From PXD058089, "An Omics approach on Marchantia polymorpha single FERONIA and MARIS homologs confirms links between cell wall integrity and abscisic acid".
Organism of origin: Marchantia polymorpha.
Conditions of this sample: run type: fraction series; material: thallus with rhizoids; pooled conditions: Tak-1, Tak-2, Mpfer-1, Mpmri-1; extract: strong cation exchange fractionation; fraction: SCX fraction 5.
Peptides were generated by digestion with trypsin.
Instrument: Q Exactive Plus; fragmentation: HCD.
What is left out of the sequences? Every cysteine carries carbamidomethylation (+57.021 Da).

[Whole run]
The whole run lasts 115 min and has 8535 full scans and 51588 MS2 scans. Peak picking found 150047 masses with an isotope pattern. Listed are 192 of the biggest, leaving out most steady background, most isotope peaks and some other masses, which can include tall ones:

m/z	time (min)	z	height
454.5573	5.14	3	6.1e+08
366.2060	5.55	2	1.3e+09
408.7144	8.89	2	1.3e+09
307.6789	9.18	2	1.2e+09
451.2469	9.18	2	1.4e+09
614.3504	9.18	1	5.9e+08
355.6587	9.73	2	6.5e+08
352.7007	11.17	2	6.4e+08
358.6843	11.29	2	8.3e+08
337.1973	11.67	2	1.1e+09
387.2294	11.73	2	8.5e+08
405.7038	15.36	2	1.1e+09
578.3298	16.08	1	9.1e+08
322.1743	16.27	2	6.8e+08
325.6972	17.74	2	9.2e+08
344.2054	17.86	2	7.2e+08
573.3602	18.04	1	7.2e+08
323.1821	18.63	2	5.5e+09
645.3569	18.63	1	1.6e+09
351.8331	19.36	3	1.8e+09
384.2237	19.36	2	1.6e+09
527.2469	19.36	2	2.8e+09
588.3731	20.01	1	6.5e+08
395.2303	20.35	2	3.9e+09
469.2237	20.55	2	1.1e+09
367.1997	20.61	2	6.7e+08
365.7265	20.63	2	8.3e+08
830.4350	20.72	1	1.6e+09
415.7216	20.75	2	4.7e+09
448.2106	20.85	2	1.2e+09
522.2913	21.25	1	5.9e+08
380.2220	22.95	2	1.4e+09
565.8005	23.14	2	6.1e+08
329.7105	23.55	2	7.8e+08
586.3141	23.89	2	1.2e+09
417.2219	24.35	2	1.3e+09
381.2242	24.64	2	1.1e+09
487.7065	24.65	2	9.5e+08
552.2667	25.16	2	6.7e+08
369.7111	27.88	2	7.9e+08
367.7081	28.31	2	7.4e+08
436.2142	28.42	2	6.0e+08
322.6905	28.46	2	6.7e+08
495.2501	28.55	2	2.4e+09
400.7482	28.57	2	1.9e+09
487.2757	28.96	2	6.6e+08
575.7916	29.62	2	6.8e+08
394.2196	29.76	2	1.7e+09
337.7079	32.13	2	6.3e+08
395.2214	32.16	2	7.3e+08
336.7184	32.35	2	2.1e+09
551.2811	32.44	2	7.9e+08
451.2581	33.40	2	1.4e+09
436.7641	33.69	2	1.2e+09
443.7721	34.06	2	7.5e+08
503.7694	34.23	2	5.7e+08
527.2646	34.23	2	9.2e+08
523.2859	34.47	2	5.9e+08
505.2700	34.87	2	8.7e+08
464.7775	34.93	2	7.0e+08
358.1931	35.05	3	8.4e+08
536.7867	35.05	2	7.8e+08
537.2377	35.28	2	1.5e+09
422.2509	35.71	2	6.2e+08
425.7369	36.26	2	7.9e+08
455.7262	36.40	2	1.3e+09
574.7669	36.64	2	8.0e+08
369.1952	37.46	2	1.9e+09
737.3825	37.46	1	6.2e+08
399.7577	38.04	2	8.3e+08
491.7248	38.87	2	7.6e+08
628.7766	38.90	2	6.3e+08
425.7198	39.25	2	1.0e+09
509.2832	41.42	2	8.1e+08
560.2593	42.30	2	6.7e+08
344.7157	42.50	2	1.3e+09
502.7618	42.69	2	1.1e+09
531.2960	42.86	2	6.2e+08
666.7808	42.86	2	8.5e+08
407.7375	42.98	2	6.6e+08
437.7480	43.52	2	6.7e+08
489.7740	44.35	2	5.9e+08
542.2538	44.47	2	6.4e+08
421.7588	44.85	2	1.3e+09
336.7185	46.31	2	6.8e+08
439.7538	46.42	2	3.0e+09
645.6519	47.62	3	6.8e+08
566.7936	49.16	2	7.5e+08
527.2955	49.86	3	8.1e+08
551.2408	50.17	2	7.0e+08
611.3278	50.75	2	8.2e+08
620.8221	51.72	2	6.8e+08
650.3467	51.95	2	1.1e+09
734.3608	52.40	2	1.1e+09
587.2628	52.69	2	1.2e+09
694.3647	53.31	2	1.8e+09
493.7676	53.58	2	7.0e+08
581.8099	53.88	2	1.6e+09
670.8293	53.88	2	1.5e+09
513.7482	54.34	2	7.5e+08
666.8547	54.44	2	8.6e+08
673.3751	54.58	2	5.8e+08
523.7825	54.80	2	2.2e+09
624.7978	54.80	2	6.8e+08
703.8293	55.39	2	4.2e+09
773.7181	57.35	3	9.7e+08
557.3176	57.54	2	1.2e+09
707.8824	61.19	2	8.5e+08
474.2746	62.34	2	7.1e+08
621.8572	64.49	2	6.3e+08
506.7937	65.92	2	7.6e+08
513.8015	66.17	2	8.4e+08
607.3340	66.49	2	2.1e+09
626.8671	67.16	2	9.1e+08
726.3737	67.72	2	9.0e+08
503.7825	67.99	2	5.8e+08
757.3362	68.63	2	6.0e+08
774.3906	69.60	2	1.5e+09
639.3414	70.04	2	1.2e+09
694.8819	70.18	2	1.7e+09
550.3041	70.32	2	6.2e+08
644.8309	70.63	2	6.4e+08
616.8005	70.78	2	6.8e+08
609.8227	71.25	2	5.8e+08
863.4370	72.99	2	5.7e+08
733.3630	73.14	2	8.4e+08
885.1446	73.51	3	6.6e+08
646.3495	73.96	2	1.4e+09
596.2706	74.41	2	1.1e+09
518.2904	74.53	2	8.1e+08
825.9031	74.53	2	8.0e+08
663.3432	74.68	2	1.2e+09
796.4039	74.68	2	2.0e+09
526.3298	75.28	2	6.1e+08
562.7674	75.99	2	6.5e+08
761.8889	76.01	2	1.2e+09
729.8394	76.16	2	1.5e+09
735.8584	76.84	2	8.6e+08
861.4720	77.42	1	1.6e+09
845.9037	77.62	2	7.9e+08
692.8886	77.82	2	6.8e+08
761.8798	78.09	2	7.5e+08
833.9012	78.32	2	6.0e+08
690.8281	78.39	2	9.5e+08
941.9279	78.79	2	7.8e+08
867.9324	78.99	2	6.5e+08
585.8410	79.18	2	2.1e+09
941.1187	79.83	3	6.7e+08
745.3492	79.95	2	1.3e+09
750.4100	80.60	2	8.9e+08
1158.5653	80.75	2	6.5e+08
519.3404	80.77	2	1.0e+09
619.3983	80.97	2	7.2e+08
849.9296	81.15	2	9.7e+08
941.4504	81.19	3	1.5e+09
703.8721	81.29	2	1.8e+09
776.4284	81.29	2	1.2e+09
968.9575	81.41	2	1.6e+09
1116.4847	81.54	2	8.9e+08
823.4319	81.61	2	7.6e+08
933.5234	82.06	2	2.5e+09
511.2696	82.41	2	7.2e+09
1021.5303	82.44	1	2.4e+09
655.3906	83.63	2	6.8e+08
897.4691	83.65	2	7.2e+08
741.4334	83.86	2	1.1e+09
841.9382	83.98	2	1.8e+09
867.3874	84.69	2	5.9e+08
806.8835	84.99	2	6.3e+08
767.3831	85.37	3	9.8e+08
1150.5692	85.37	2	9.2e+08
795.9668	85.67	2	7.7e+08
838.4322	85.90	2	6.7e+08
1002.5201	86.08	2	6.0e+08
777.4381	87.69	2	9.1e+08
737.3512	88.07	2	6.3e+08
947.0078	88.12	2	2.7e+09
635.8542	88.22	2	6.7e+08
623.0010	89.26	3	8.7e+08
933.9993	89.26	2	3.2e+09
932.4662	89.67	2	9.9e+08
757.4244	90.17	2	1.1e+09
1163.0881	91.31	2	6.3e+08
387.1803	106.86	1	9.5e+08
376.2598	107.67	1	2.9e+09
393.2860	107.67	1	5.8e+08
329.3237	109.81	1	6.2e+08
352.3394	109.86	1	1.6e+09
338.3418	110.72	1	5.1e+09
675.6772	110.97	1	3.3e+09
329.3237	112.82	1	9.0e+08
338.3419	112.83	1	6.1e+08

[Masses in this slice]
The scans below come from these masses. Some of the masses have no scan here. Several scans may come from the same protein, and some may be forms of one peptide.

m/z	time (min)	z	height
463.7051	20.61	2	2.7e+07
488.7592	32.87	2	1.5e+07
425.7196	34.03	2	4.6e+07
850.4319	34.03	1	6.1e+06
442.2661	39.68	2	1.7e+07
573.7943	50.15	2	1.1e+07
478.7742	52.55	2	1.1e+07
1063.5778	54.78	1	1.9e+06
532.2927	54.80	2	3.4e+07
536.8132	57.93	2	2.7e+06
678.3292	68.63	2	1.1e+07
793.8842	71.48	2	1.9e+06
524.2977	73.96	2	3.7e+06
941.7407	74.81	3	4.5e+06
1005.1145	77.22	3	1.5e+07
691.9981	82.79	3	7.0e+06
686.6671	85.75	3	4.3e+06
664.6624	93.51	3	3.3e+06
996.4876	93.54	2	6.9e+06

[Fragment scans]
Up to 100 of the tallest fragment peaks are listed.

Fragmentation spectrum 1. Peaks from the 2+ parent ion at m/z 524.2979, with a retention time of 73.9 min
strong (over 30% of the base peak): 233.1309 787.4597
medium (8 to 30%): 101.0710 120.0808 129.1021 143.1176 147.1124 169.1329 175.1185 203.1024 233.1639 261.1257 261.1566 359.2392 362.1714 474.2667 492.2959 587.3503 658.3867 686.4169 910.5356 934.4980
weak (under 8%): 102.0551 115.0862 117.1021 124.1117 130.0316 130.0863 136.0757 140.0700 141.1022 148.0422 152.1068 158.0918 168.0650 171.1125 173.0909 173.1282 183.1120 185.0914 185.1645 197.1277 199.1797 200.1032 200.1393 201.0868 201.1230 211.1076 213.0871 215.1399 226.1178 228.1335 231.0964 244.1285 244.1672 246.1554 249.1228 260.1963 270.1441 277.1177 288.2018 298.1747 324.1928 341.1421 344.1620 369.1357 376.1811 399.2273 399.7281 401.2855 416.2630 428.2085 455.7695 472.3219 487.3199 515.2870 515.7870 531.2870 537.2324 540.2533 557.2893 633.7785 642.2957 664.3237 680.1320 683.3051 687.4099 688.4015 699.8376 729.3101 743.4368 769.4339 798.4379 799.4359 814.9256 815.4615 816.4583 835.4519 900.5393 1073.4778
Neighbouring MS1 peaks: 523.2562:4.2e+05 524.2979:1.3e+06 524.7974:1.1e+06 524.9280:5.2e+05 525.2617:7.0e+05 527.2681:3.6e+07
Ranking:
1. M(+15.99)ITVIDLAR (confident, 99%)
From: isoleucine--tRNA ligase (Mp_6g20330, A0AAF6BU49)
Fragment annotation:
158.0918: y1-NH3+
173.1282: int TV-CO
175.1185: y1+
183.1120: int TV-H2O
197.1277: b2-CH4SO+
201.1230: int TV
215.1399: int IT
233.1309: a2+
246.1554: y2+
261.1257: b2+
298.1747: b3-CH4SO+
344.1620: b3-H2O+
359.2392: y3+
362.1714: b3+
474.2667: y4+
492.2959: prec-CH4SO++
515.2870: prec-H2O++
515.7870: prec-NH3++
587.3503: y5+
686.4169: y6+
787.4597: y7+

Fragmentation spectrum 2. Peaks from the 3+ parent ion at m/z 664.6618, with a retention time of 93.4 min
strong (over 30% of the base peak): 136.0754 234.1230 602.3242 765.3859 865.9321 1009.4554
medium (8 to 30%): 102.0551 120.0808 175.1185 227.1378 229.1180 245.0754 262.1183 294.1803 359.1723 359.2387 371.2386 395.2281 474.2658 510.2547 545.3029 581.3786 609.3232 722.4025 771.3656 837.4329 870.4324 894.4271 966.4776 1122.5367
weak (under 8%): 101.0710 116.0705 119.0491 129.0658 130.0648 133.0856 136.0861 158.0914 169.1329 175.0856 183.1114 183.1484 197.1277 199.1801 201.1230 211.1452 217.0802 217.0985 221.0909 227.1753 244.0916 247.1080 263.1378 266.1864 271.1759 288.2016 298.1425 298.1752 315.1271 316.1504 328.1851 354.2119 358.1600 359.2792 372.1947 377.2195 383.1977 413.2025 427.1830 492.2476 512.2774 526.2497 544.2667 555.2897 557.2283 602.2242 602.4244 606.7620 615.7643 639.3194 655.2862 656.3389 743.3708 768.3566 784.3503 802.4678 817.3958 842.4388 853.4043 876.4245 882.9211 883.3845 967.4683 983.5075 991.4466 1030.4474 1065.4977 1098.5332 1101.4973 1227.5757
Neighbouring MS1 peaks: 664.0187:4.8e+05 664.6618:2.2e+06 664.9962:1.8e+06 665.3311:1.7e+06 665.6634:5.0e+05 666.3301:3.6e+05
Ranking:
1. NFPPVTDVLDEYGADALR (confident, 99%)
From: isoleucine--tRNA ligase (Mp_6g20330, A0AAF6BU49)
Fragment annotation:
101.0710: int GA-CO
102.0551: Imm-E
120.0808: Imm-F
129.0658: int GA
136.0754: Imm-Y
158.0914: y1-NH3+
169.1329: int PV-CO
175.1185: y1+
183.1114: int VT-H2O
197.1277: int PV
201.1230: int VT
217.0802: int TD
221.0909: int YG
229.1180: int LD
234.1230: a2+
244.0916: int GAD
245.0754: int DE
262.1183: b2+
271.1759: y2-NH3+
288.2016: y2+
294.1803: int PPV
298.1752: int PVT
315.1271: int GADA
316.1504: int VTD
328.1851: int DVL
358.1600: int LDE
359.1723: b3+
359.2387: y3+
383.1977: y7++
395.2281: int PPVT
413.2025: int PVTD
474.2658: y4+
510.2547: int PPVTD
545.3029: y5+
555.2897: b5+
602.3242: y6+
609.3232: int PPVTDV
639.3194: b6-NH3+
656.3389: b6+
743.3708: a7+
765.3859: y7+
771.3656: b7+
817.3958: y15++
842.4388: a8+
853.4043: b8-NH3+
865.9321: y16++
870.4324: b8+
876.4245: y8-H2O+
894.4271: y8+
983.5075: b9+
991.4466: y9-H2O+
1009.4554: y9+
1098.5332: b10+
1122.5367: y10+
1227.5757: b11+

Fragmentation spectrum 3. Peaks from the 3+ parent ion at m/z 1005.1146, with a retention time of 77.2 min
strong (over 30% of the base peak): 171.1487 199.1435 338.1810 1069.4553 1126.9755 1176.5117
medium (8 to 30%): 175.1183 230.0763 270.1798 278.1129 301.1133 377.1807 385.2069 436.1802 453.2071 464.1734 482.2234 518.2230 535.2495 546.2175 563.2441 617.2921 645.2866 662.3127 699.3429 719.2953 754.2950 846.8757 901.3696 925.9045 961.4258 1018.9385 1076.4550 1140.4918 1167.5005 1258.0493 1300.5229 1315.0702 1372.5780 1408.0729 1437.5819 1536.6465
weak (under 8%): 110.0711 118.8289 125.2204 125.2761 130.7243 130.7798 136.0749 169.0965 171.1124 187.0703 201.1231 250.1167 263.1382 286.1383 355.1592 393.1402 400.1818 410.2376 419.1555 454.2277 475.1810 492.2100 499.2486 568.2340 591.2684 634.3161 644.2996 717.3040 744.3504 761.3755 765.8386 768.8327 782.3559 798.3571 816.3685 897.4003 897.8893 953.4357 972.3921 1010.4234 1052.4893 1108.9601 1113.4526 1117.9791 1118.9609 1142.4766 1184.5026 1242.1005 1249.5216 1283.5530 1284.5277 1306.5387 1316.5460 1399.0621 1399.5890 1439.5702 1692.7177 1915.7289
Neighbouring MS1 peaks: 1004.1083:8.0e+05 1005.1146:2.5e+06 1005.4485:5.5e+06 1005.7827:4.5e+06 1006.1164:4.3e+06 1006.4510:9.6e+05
Ranking:
1. VVADNYVTDDAGTGVVHCAPAFGEDDYR (confident, 99%)
From: isoleucine--tRNA ligase (Mp_6g20330, A0AAF6BU49)
Fragment annotation:
110.0711: Imm-H
136.0749: Imm-Y
169.0965: int AP
171.1124: int VA
171.1487: a2+
175.1183: y1+
187.0703: int AD
199.1435: b2+
201.1231: int VT
230.0763: int DN
250.1167: int NY-CO
263.1382: int YV
270.1798: b3+
278.1129: int NY
286.1383: int VAD
301.1133: int ADN
338.1810: y2+
377.1807: int NYV
385.2069: b4+
393.1402: int DNY
400.1818: int VADN
436.1802: y3-NH3+
453.2071: y3+
464.1734: int ADNY
482.2234: b5-NH3+
492.2100: int DNYV
499.2486: b5+
568.2340: y4+
634.3161: a6+
644.2996: b6-H2O+
645.2866: b6-NH3+
662.3127: b6+
719.2953: y12++
744.3504: b7-NH3+
754.2950: y6+
761.3755: b7+
768.8327: y13++
846.8757: y15++
897.4003: y16++
901.3696: y7+
925.9045: y17++
961.4258: y18++
972.3921: y8+
1010.4234: y19-NH3++
1018.9385: y19++
1069.4553: y9+
1076.4550: y20++
1117.9791: y21-H2O++
1126.9755: y21++
1140.4918: y10+
1167.5005: y22-H2O++
1176.5117: y22++
1249.5216: y23-NH3++
1258.0493: y23++
1300.5229: y11+
1306.5387: y24-NH3++
1315.0702: y24++
1372.5780: y25++
1399.5890: y26-NH3++
1437.5819: y12+
1536.6465: y13+

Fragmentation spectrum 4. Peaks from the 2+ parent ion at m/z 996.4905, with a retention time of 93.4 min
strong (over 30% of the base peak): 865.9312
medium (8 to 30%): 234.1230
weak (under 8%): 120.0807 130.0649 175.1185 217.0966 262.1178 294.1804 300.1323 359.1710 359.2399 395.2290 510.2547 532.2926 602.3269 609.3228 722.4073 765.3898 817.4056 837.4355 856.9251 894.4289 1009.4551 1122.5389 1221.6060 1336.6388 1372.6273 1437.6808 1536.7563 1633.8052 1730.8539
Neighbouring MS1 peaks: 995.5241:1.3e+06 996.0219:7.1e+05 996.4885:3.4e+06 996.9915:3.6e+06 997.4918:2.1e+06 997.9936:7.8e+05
The same neutral mass as scan 2, in a different charge state and at about the same time. Shared peaks include scan 2's y3+, y6+, y7+, y8+, y9+, y10+, y15++ and y16++.
Ranking:
1. NFPPVTDVLDEYGADALR (confident, 99%)
From: isoleucine--tRNA ligase (Mp_6g20330, A0AAF6BU49)
Fragment annotation:
120.0807: Imm-F
175.1185: y1+
234.1230: a2+
262.1178: b2+
294.1804: int PPV
359.1710: b3+
359.2399: y3+
395.2290: int PPVT
510.2547: int PPVTD
602.3269: y6+
609.3228: int PPVTDV
765.3898: y7+
817.4056: y15++
856.9251: y16-H2O++
865.9312: y16++
894.4289: y8+
1009.4551: y9+
1122.5389: y10+
1221.6060: y11+
1336.6388: y12+
1372.6273: b12-H2O+
1437.6808: y13+
1536.7563: y14+
1633.8052: y15+
1730.8539: y16+

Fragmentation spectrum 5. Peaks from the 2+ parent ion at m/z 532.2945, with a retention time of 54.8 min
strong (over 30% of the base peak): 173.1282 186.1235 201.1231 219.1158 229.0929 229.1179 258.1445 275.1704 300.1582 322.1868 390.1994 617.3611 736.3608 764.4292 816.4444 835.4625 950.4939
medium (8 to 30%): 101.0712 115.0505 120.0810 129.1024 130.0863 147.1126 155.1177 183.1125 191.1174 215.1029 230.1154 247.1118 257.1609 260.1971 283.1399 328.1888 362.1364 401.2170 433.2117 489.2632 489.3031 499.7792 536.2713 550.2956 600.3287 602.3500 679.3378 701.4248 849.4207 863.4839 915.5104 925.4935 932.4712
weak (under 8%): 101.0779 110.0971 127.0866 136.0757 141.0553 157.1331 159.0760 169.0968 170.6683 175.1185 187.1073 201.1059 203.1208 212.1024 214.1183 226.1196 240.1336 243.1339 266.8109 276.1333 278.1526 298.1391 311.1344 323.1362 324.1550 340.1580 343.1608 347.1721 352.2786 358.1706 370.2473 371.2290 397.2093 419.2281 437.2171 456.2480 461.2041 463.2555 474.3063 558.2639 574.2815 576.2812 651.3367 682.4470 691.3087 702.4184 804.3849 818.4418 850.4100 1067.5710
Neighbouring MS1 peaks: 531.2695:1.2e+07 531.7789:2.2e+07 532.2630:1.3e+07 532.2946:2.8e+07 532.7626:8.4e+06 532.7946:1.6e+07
Ranking:
1. IDAFQTQLK (confident, 99%)
From: isoleucine--tRNA ligase (Mp_6g20330, A0AAF6BU49)
Fragment annotation:
101.0712: Imm-Q
120.0810: Imm-F
129.1024: y1-H2O+
130.0863: y1-NH3+
147.1126: y1+
201.1231: a2+
229.1179: b2+
260.1971: y2+
300.1582: b3+
347.1721: int AFQ
358.1706: int QTQ
370.2473: y3-H2O+
371.2290: y3-NH3+
489.3031: y4+
600.3287: y5-NH3+
617.3611: y5+
764.4292: y6+
804.3849: b7+
818.4418: y7-NH3+
835.4625: y7+
950.4939: y8+
Probable second peptide in the scan: M(+15.99)VDVLVDQK [z=2] - b2+ 247.1118, y2+ 275.1704, b3+ 362.1364, y3+ 390.1994, b4+ 461.2041, y4+ 489.2632, y5+ 602.3500, y7+ 816.4444, y8+ 915.5104

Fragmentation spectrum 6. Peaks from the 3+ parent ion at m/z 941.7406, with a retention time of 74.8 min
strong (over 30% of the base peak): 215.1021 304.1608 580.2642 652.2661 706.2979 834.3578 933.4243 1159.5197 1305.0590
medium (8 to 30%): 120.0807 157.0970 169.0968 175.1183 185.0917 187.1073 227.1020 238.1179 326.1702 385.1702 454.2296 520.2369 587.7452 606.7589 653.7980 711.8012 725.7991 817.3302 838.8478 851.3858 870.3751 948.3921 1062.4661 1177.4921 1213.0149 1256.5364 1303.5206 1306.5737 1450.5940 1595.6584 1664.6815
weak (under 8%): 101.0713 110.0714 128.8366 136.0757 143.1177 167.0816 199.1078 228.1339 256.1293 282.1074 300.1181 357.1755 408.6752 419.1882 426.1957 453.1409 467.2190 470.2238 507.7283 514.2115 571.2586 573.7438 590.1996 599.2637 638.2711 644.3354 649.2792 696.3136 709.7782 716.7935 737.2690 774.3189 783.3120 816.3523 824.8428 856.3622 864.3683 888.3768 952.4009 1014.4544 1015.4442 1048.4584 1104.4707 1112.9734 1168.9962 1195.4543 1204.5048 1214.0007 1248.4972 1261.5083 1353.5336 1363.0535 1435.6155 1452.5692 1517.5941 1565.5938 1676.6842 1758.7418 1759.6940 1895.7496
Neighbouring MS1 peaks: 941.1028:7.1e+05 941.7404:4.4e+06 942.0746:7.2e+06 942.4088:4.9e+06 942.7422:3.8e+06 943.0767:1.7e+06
Ranking:
1. VDPSAEESIHYCEFPEVQGETDER (confident, 99%)
From: isoleucine--tRNA ligase (Mp_6g20330, A0AAF6BU49)
Fragment annotation:
101.0713: Imm-Q
110.0714: Imm-H
120.0807: Imm-F
136.0757: Imm-Y
157.0970: int PS-CO
167.0816: int PS-H2O
175.1183: y1+
185.0917: int PS
187.1073: a2+
199.1078: int PE-CO
215.1021: b2+
227.1020: int PE
228.1339: int VQ
238.1179: int PSA-H2O
256.1293: int PSA
282.1074: int DPS-H2O
300.1181: int DPS
304.1608: y2+
326.1702: int PEV
357.1755: int EVQ
385.1702: int PSAE
408.6752: y7-H2O++
419.1882: y3+
453.1409: int YCE
454.2296: int PEVQ
467.2190: y8++
470.2238: b5+
514.2115: int PSAEE
520.2369: y4+
571.2586: y10-H2O++
580.2642: y10++
590.1996: int HYCE
599.2637: b6+
649.2792: y5+
653.7980: y11++
706.2979: y6+
816.3523: y7-H2O+
817.3302: y7-NH3+
834.3578: y7+
870.3751: y22+++
933.4243: y8+
948.3921: y15++
1048.4584: y17++
1062.4661: y9+
1104.4707: y18-NH3++
1112.9734: y18++
1159.5197: y10+
1168.9962: y19-NH3++
1177.4921: y19++
1204.5048: y20-NH3++
1213.0149: y20++
1256.5364: y21++
1305.0590: y22++
1306.5737: y11+
1435.6155: y12+
1595.6584: y13+
1664.6815: b14+
1758.7418: y14+

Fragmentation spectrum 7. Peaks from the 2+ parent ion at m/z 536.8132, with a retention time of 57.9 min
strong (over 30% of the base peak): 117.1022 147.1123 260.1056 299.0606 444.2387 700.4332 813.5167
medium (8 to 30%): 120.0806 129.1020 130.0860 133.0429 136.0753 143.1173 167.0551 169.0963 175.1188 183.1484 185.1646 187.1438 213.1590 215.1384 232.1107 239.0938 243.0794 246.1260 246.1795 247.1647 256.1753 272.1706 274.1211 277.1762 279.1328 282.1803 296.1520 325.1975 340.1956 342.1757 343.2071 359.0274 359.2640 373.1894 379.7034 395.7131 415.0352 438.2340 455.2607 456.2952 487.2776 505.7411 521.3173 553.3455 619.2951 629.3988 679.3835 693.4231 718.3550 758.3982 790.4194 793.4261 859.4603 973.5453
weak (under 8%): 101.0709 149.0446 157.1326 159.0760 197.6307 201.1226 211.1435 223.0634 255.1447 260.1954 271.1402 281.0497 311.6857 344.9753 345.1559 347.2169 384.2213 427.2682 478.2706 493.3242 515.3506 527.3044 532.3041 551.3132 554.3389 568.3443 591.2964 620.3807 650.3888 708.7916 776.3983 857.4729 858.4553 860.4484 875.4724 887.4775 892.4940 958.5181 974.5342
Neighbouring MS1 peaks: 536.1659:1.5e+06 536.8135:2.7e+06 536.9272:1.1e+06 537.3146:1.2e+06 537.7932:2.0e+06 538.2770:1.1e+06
Ranking:
1. VCLANGVIVK (confident, 99%)
From: isoleucine--tRNA ligase (Mp_6g20330, A0AAF6BU49)
Fragment annotation:
129.1020: y1-H2O+
130.0860: y1-NH3+
133.0429: Imm-C(cam)
147.1123: y1+
232.1107: a2+
246.1795: y2+
260.1056: b2+
271.1402: int NGV
342.1757: int ANGV
345.1559: int CLA
359.2640: y3+
373.1894: b3+
384.2213: int NGVI
487.2776: y9++
515.3506: y5+
629.3988: y6+
700.4332: y7+
813.5167: y8+
973.5453: y9+

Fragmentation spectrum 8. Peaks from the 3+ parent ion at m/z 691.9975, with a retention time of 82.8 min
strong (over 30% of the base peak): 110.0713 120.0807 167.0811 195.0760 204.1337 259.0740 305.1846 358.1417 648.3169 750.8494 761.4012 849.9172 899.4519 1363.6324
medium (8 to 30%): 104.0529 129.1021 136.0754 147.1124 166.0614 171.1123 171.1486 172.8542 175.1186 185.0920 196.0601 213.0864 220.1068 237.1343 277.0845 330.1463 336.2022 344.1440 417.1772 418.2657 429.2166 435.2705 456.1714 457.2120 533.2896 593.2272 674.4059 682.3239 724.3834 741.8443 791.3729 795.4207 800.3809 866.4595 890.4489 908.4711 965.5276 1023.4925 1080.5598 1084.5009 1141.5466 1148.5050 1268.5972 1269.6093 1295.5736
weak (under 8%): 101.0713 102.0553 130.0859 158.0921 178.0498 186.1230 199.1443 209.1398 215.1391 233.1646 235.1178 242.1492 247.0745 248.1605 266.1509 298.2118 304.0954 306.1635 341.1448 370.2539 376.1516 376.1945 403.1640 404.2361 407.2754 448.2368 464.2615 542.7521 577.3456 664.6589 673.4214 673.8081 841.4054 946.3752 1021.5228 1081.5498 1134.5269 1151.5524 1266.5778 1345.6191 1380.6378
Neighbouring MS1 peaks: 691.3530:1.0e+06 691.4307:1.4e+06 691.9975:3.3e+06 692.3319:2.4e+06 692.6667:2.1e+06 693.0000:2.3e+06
Ranking:
1. EM(+15.99)VVVHPDQDFLDDITGK (confident, 99%)
From: isoleucine--tRNA ligase (Mp_6g20330, A0AAF6BU49)
Fragment annotation:
101.0713: Imm-Q
102.0553: a1+
104.0529: Imm-M
110.0713: Imm-H
120.0807: Imm-F
129.1021: y1-H2O+
130.0859: y1-NH3+
147.1124: y1+
171.1486: int VV-CO
186.1230: y2-H2O+
199.1443: int VV
204.1337: y2+
209.1398: int VH-CO
213.0864: b2-CH4SO+
215.1391: int IT
235.1178: int HP
237.1343: int VH
259.0740: b2-H2O+
277.0845: b2+
298.2118: int VVV
305.1846: y3+
336.2022: int VVH
341.1448: int PDQ
344.1440: int LDD
358.1417: b3-H2O+
376.1516: b3+
418.2657: y4+
435.2705: int VVVH
456.1714: int PDQD
457.2120: b4-H2O+
533.2896: y5+
648.3169: y6+
673.8081: y12-NH3++
682.3239: y12++
741.8443: y13-H2O++
750.8494: y13++
761.4012: y7+
791.3729: y14-H2O++
800.3809: y14++
841.4054: y15-NH3++
849.9172: y15++
899.4519: y16++
908.4711: y8+
1023.4925: y9+
1134.5269: y10-NH3+
1148.5050: b10-H2O+
1151.5524: y10+
1266.5778: y11+
1295.5736: b11-H2O+
1345.6191: y12-H2O+
1363.6324: y12+
Probable second peptide in the scan: IGMDVAASEFLTK [z=2] - b2+ 171.1123, y2+ 248.1605, b4+ 417.1772, y6+ 724.3834, y7+ 795.4207, y8+ 866.4595, y9+ 965.5276, y10+ 1080.5598

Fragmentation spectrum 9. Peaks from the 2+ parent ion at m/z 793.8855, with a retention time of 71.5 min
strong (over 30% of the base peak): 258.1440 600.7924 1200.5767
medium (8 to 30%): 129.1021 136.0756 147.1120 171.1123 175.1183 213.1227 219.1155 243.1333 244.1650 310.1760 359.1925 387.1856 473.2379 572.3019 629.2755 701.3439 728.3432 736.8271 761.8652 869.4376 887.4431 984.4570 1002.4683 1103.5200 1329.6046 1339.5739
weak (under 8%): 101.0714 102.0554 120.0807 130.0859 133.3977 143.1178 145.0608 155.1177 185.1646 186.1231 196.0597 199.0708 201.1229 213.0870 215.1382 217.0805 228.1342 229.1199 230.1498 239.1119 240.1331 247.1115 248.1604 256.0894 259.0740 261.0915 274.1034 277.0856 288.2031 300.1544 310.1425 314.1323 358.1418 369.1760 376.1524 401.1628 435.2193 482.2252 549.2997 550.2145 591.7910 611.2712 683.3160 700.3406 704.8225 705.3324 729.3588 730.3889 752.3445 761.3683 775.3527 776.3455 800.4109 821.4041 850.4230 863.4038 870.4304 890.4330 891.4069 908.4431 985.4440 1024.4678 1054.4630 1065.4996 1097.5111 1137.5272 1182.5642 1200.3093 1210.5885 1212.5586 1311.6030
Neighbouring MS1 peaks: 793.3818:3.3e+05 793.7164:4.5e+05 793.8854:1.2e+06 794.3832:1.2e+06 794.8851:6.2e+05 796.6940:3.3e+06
Ranking:
1. SGLEPTDSVEVYYK (confident, 99%)
From: isoleucine--tRNA ligase (Mp_6g20330, A0AAF6BU49)
Fragment annotation:
102.0554: Imm-E
129.1021: y1-H2O+
130.0859: y1-NH3+
136.0756: Imm-Y
143.1178: int GL-CO
145.0608: b2+
147.1120: y1+
171.1123: int GL
199.0708: int TD-H2O
215.1382: int LE-CO
217.0805: int TD
230.1498: a3+
240.1331: b3-H2O+
243.1333: int LE
258.1440: b3+
300.1544: int GLE
310.1760: y2+
314.1323: int PTD
359.1925: a4+
369.1760: b4-H2O+
387.1856: b4+
401.1628: int PTDS
435.2193: y7-H2O++
473.2379: y3+
572.3019: y4+
591.7910: y10-H2O++
600.7924: y10++
629.2755: int PTDSVE
701.3439: y5+
800.4109: y6+
869.4376: y7-H2O+
870.4304: y7-NH3+
887.4431: y7+
984.4570: y8-H2O+
985.4440: y8-NH3+
1002.4683: y8+
1103.5200: y9+
1182.5642: y10-H2O+
1200.5767: y10+
1311.6030: y11-H2O+
1329.6046: y11+

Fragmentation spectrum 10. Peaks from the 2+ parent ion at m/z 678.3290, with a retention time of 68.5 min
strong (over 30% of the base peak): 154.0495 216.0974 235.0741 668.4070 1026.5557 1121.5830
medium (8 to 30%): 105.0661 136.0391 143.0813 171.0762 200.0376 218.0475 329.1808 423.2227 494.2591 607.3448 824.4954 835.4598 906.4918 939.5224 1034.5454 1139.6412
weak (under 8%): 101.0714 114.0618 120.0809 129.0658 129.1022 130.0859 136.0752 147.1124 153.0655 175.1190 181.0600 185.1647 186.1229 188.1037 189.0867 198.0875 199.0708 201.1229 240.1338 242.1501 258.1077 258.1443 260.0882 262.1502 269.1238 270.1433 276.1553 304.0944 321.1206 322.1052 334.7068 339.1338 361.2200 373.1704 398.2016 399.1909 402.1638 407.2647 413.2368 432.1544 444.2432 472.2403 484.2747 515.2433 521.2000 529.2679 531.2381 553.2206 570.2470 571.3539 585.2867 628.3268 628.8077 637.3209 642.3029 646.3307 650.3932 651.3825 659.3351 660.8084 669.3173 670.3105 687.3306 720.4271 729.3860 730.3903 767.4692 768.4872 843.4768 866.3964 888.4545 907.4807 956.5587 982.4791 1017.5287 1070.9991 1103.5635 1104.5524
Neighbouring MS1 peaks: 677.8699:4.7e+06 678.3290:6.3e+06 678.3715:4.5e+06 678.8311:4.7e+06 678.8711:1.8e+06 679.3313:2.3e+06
Ranking:
1. SM(+15.99)SQADILAFEK (confident, 99%)
From: isoleucine--tRNA ligase (Mp_6g20330, A0AAF6BU49)
Fragment annotation:
101.0714: Imm-Q
120.0809: Imm-F
129.1022: y1-H2O+
130.0859: y1-NH3+
147.1124: y1+
171.0762: b2-CH4SO+
235.0741: b2+
258.1077: b3-CH4SO+
258.1443: y2-H2O+
276.1553: y2+
304.0944: b3-H2O+
322.1052: b3+
402.1638: int SQAD
413.2368: int ADIL
423.2227: y3+
432.1544: b4-H2O+
494.2591: y4+
521.2000: b5+
607.3448: y5+
646.3307: prec-CH4SO++
669.3173: prec-H2O++
720.4271: y6+
835.4598: y7+
906.4918: y8+
1017.5287: y9-NH3+
1034.5454: y9+
1103.5635: y10-H2O+
1104.5524: y10-NH3+
1121.5830: y10+

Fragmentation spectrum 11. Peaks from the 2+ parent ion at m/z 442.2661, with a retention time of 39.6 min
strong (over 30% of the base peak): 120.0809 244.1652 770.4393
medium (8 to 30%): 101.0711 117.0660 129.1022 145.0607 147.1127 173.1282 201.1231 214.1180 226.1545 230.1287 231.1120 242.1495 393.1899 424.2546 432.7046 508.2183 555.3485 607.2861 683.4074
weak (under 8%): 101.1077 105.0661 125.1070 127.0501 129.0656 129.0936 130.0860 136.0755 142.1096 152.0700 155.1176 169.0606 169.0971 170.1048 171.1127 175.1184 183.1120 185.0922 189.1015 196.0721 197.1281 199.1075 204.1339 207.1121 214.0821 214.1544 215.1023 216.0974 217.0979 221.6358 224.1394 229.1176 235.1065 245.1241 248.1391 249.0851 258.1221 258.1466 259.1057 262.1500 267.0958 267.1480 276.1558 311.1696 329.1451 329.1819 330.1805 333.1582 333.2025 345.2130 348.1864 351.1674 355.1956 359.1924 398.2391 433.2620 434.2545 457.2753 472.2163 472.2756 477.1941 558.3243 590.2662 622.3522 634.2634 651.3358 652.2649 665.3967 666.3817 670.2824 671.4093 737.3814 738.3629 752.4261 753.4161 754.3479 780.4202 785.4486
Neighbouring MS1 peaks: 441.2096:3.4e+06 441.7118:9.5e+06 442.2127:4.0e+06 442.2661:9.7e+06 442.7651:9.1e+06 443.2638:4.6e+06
Ranking:
1. LSQLPTPK (confident, 99%)
From: isoleucine--tRNA ligase (Mp_6g20330, A0AAF6BU49)
Fragment annotation:
101.0711: Imm-Q
101.1077: Imm-K
129.1022: y1-H2O+
130.0860: y1-NH3+
147.1127: y1+
173.1282: a2+
183.1120: b2-H2O+
201.1231: b2+
221.6358: y4++
226.1545: y2-H2O+
244.1652: y2+
311.1696: b3-H2O+
329.1819: b3+
333.2025: y6-H2O++
345.2130: y3+
424.2546: b4-H2O+
433.2620: prec-H2O++
555.3485: y5+
622.3522: b6-H2O+
665.3967: y6-H2O+
666.3817: y6-NH3+
683.4074: y6+
752.4261: y7-H2O+
753.4161: y7-NH3+
770.4393: y7+
Probable second peptide in the scan: VNLTGPVGK [z=2] - y2+ 204.1339, b2+ 214.1180, y5+ 457.2753, y6+ 558.3243, y7+ 671.4093, y8+ 785.4486

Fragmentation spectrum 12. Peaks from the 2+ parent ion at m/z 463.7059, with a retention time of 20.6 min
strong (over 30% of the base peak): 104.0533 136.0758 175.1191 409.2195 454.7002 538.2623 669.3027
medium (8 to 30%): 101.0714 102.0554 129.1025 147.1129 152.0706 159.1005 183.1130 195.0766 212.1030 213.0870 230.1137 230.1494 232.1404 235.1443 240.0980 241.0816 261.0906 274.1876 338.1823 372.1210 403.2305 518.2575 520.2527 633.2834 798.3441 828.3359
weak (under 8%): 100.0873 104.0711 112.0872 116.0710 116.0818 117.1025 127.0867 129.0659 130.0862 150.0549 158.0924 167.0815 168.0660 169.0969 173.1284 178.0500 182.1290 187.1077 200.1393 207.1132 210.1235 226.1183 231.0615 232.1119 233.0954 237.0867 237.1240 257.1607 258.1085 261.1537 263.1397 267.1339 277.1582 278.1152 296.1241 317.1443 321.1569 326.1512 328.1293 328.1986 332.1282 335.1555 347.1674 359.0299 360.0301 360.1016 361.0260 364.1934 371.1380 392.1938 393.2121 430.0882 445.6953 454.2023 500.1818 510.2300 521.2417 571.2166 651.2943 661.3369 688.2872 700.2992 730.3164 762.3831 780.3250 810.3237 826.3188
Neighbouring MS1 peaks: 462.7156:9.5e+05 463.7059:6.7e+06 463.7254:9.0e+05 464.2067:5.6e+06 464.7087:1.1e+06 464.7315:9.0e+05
Ranking:
1. QEMEAYR (confident, 99%)
From: isoleucine--tRNA ligase (Mp_6g20330, A0AAF6BU49)
Fragment annotation:
101.0714: a1+
102.0554: Imm-E
104.0533: Imm-M
112.0872: Imm-R-NH3
136.0758: Imm-Y
158.0924: y1-NH3+
175.1191: y1+
230.1137: a2+
233.0954: int EM-CO
240.0980: b2-H2O+
241.0816: b2-NH3+
258.1085: b2+
261.0906: int EM
321.1569: y2-NH3+
326.1512: y5-H2O++
332.1282: int MEA
335.1555: y5++
338.1823: y2+
371.1380: b3-H2O+
372.1210: b3-NH3+
392.1938: y3-NH3+
409.2195: y3+
454.7002: prec-H2O++
500.1818: b4-H2O+
520.2527: y4-H2O+
538.2623: y4+
571.2166: b5-H2O+
651.2943: y5-H2O+
669.3027: y5+
798.3441: y6+

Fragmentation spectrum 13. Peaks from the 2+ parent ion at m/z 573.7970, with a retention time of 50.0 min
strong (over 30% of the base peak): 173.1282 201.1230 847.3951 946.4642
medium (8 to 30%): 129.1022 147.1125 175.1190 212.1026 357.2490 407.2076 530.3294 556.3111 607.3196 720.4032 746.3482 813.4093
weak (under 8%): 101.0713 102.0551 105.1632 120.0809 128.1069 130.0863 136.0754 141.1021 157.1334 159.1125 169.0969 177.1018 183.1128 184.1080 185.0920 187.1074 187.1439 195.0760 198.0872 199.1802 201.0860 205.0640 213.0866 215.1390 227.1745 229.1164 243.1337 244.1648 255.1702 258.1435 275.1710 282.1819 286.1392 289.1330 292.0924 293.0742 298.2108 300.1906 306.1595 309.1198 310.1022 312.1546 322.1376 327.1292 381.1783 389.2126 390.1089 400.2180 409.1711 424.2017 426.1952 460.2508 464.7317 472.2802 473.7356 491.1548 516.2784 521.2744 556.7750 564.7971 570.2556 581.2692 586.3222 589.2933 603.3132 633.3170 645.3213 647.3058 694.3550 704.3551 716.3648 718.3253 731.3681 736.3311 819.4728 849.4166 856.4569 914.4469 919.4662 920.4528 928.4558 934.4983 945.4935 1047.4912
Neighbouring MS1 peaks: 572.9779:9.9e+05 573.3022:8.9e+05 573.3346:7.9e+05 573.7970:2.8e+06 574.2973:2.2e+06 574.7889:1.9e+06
Ranking:
1. SIVTCNDPLK (confident, 99%)
From: isoleucine--tRNA ligase (Mp_6g20330, A0AAF6BU49)
Fragment annotation:
129.1022: y1-H2O+
130.0863: y1-NH3+
147.1125: y1+
173.1282: a2+
183.1128: b2-H2O+
185.0920: int DP-CO
201.1230: b2+
213.0866: int DP
282.1819: b3-H2O+
300.1906: b3+
327.1292: int NDP
357.2490: y3+
390.1089: int CND
424.2017: y7++
464.7317: y8-H2O++
472.2802: y4+
473.7356: y8++
491.1548: int TCND
521.2744: y9-H2O++
586.3222: y5+
746.3482: y6+
847.3951: y7+
928.4558: y8-H2O+
946.4642: y8+

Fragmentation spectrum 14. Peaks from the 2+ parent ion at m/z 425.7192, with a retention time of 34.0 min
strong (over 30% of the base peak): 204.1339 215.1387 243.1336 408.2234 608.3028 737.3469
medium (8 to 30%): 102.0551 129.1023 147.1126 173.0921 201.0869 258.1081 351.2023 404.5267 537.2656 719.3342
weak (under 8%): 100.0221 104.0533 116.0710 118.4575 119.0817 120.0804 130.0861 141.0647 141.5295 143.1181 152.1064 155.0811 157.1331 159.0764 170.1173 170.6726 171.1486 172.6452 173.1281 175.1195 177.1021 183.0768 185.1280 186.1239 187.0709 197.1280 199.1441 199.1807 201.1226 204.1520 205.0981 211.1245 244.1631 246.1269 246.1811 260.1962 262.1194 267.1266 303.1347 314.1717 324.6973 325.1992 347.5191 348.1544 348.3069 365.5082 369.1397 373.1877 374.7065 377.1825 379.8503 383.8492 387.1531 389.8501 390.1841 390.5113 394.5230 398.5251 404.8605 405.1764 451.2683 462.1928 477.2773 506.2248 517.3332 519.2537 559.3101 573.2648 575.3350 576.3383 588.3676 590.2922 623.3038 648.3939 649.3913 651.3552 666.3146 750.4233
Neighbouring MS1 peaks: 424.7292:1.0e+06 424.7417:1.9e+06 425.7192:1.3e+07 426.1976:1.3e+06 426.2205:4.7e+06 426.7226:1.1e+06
Ranking:
1. LEAEGFGK (confident, 99%)
From: isoleucine--tRNA ligase (Mp_6g20330, A0AAF6BU49)
Fragment annotation:
102.0551: Imm-E
120.0804: Imm-F
129.1023: y1-H2O+
130.0861: y1-NH3+
147.1126: y1+
159.0764: int EG-CO
173.0921: int EA-CO
177.1021: int GF-CO
183.0768: int EA-H2O
186.1239: y2-H2O+
187.0709: int EG
201.0869: int EA
204.1339: y2+
205.0981: int GF
215.1387: a2+
243.1336: b2+
258.1081: int AEG
262.1194: int GFG
314.1717: b3+
351.2023: y3+
387.1531: int EAEG
405.1764: int AEGF
408.2234: y4+
519.2537: y5-H2O+
537.2656: y5+
590.2922: y6-H2O+
608.3028: y6+
719.3342: y7-H2O+
737.3469: y7+

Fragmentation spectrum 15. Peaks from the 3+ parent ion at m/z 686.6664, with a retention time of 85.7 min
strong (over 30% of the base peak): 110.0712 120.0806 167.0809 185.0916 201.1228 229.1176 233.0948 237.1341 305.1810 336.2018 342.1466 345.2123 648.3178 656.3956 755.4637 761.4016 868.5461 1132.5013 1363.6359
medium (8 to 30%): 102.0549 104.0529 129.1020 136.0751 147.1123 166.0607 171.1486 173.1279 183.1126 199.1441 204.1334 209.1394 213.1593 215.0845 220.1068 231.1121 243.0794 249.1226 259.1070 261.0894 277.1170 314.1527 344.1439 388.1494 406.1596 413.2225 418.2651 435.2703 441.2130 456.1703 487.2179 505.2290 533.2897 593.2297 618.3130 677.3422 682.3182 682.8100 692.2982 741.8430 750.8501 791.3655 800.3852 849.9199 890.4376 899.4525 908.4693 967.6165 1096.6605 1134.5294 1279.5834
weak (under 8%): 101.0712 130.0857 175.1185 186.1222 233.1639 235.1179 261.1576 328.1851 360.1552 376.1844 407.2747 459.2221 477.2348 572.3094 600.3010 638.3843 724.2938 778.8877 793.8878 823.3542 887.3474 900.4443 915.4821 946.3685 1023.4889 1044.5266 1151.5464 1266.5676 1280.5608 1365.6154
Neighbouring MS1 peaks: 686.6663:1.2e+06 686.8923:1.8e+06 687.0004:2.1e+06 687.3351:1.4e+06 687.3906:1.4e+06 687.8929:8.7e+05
Compared with scan 8, the neutral mass is about 15.99 Da lighter. Shared peaks include scan 8's y10+, y11+, y12+, y12++, y13++, y14++, y15++ and y16++. Moved by the same mass: that scan's b2+ to 261.0894, b3+ to 360.1552.
Ranking:
1. EMVVVHPDQDFLDDITGK (confident, 99%)
From: isoleucine--tRNA ligase (Mp_6g20330, A0AAF6BU49)
Fragment annotation:
101.0712: Imm-Q
102.0549: a1+
104.0529: Imm-M
110.0712: Imm-H
120.0806: Imm-F
129.1020: y1-H2O+
130.0857: y1-NH3+
147.1123: y1+
171.1486: int VV-CO
186.1222: y2-H2O+
199.1441: int VV
201.1228: y4-NH3++
204.1334: y2+
209.1394: int VH-CO
229.1176: int LD
233.0948: a2+
233.1639: int FL-CO
235.1179: int HP
237.1341: int VH
243.0794: b2-H2O+
261.0894: b2+
261.1576: int FL
305.1810: y3+
336.2018: int VVH
342.1466: b3-H2O+
344.1439: int LDD
360.1552: b3+
376.1844: int DFL
418.2651: y4+
435.2703: int VVVH
441.2130: b4-H2O+
456.1703: int PDQD
459.2221: b4+
533.2897: y5+
648.3178: y6+
677.3422: b6-H2O+
682.3182: y12++
741.8430: y13-H2O++
750.8501: y13++
761.4016: y7+
800.3852: y14++
849.9199: y15++
890.4376: y16-H2O++
899.4525: y16++
908.4693: y8+
1023.4889: y9+
1132.5013: b10-H2O+
1134.5294: y10-NH3+
1151.5464: y10+
1266.5676: y11+
1279.5834: b11-H2O+
1280.5608: b11-NH3+
1363.6359: y12+

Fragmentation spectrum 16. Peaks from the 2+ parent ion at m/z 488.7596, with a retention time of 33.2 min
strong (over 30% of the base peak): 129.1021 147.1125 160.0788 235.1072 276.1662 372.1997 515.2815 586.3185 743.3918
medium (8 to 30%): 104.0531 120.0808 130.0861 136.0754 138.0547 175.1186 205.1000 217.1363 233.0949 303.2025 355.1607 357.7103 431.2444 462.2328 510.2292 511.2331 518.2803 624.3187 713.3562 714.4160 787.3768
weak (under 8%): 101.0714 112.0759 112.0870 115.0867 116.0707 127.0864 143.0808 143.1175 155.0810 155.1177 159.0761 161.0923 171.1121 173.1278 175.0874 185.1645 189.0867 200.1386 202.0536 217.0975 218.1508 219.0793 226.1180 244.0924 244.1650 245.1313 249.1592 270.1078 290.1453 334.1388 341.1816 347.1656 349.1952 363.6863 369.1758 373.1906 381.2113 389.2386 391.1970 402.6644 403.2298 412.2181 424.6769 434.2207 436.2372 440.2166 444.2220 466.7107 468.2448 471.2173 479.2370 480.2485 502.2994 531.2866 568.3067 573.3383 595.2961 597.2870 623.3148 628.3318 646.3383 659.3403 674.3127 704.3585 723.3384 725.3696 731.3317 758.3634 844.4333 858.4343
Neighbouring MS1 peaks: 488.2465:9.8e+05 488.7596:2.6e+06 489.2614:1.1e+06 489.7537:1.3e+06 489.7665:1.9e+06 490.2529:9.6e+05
Ranking:
1. DFKAPDGVK (confident, 99%)
From: isoleucine--tRNA ligase (Mp_6g20330, A0AAF6BU49)
Fragment annotation:
120.0808: Imm-F
129.1021: y1-H2O+
130.0861: y1-NH3+
147.1125: y1+
235.1072: a2+
270.1078: int PDG
303.2025: y3+
349.1952: y7-NH3++
357.7103: y7++
369.1758: int PDGV
373.1906: b3-H2O+
391.1970: b3+
412.2181: int KAPD
431.2444: y8++
444.2220: b4-H2O+
462.2328: b4+
480.2485: prec-NH3++
515.2815: y5+
568.3067: y6-H2O+
586.3185: y6+
674.3127: b6+
714.4160: y7+
731.3317: b7+

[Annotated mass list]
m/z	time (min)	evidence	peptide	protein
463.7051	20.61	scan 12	QEMEAYR	isoleucine--tRNA ligase (A0AAF6BU49)
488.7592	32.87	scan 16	DFKAPDGVK	isoleucine--tRNA ligase (A0AAF6BU49)
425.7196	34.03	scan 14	LEAEGFGK	isoleucine--tRNA ligase (A0AAF6BU49)
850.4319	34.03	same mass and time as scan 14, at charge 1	LEAEGFGK	isoleucine--tRNA ligase (A0AAF6BU49)
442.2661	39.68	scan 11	LSQLPTPK	isoleucine--tRNA ligase (A0AAF6BU49)
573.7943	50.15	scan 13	SIVTCNDPLK	isoleucine--tRNA ligase (A0AAF6BU49)
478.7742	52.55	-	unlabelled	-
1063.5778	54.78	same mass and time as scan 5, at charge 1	IDAFQTQLK	isoleucine--tRNA ligase (A0AAF6BU49)
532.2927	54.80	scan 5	IDAFQTQLK	isoleucine--tRNA ligase (A0AAF6BU49)
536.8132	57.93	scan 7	VCLANGVIVK	isoleucine--tRNA ligase (A0AAF6BU49)
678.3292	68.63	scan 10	SM(+15.99)SQADILAFEK	isoleucine--tRNA ligase (A0AAF6BU49)
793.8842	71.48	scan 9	SGLEPTDSVEVYYK	isoleucine--tRNA ligase (A0AAF6BU49)
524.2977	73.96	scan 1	M(+15.99)ITVIDLAR	isoleucine--tRNA ligase (A0AAF6BU49)
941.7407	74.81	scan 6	VDPSAEESIHYCEFPEVQGETDER	isoleucine--tRNA ligase (A0AAF6BU49)
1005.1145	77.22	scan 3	VVADNYVTDDAGTGVVHCAPAFGEDDYR	isoleucine--tRNA ligase (A0AAF6BU49)
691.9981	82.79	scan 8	EM(+15.99)VVVHPDQDFLDDITGK	isoleucine--tRNA ligase (A0AAF6BU49)
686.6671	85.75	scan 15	EMVVVHPDQDFLDDITGK	isoleucine--tRNA ligase (A0AAF6BU49)
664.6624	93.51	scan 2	NFPPVTDVLDEYGADALR	isoleucine--tRNA ligase (A0AAF6BU49)
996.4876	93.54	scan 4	NFPPVTDVLDEYGADALR	isoleucine--tRNA ligase (A0AAF6BU49)

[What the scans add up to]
- Scans 1, 2, 3, 4, 5, 6, 7, 8, 9, 10, 11, 12, 13, 14, 15 and 16: 14 peptides of isoleucine--tRNA ligase (Mp_6g20330, A0AAF6BU49). These scans cover residues 26-34, 265-272, 349-386, 651-668, 714-721, 754-760, 832-855, 863-871, 887-904, 917-926, 956-967, 988-996 and 1040-1053 of its 1188 residues.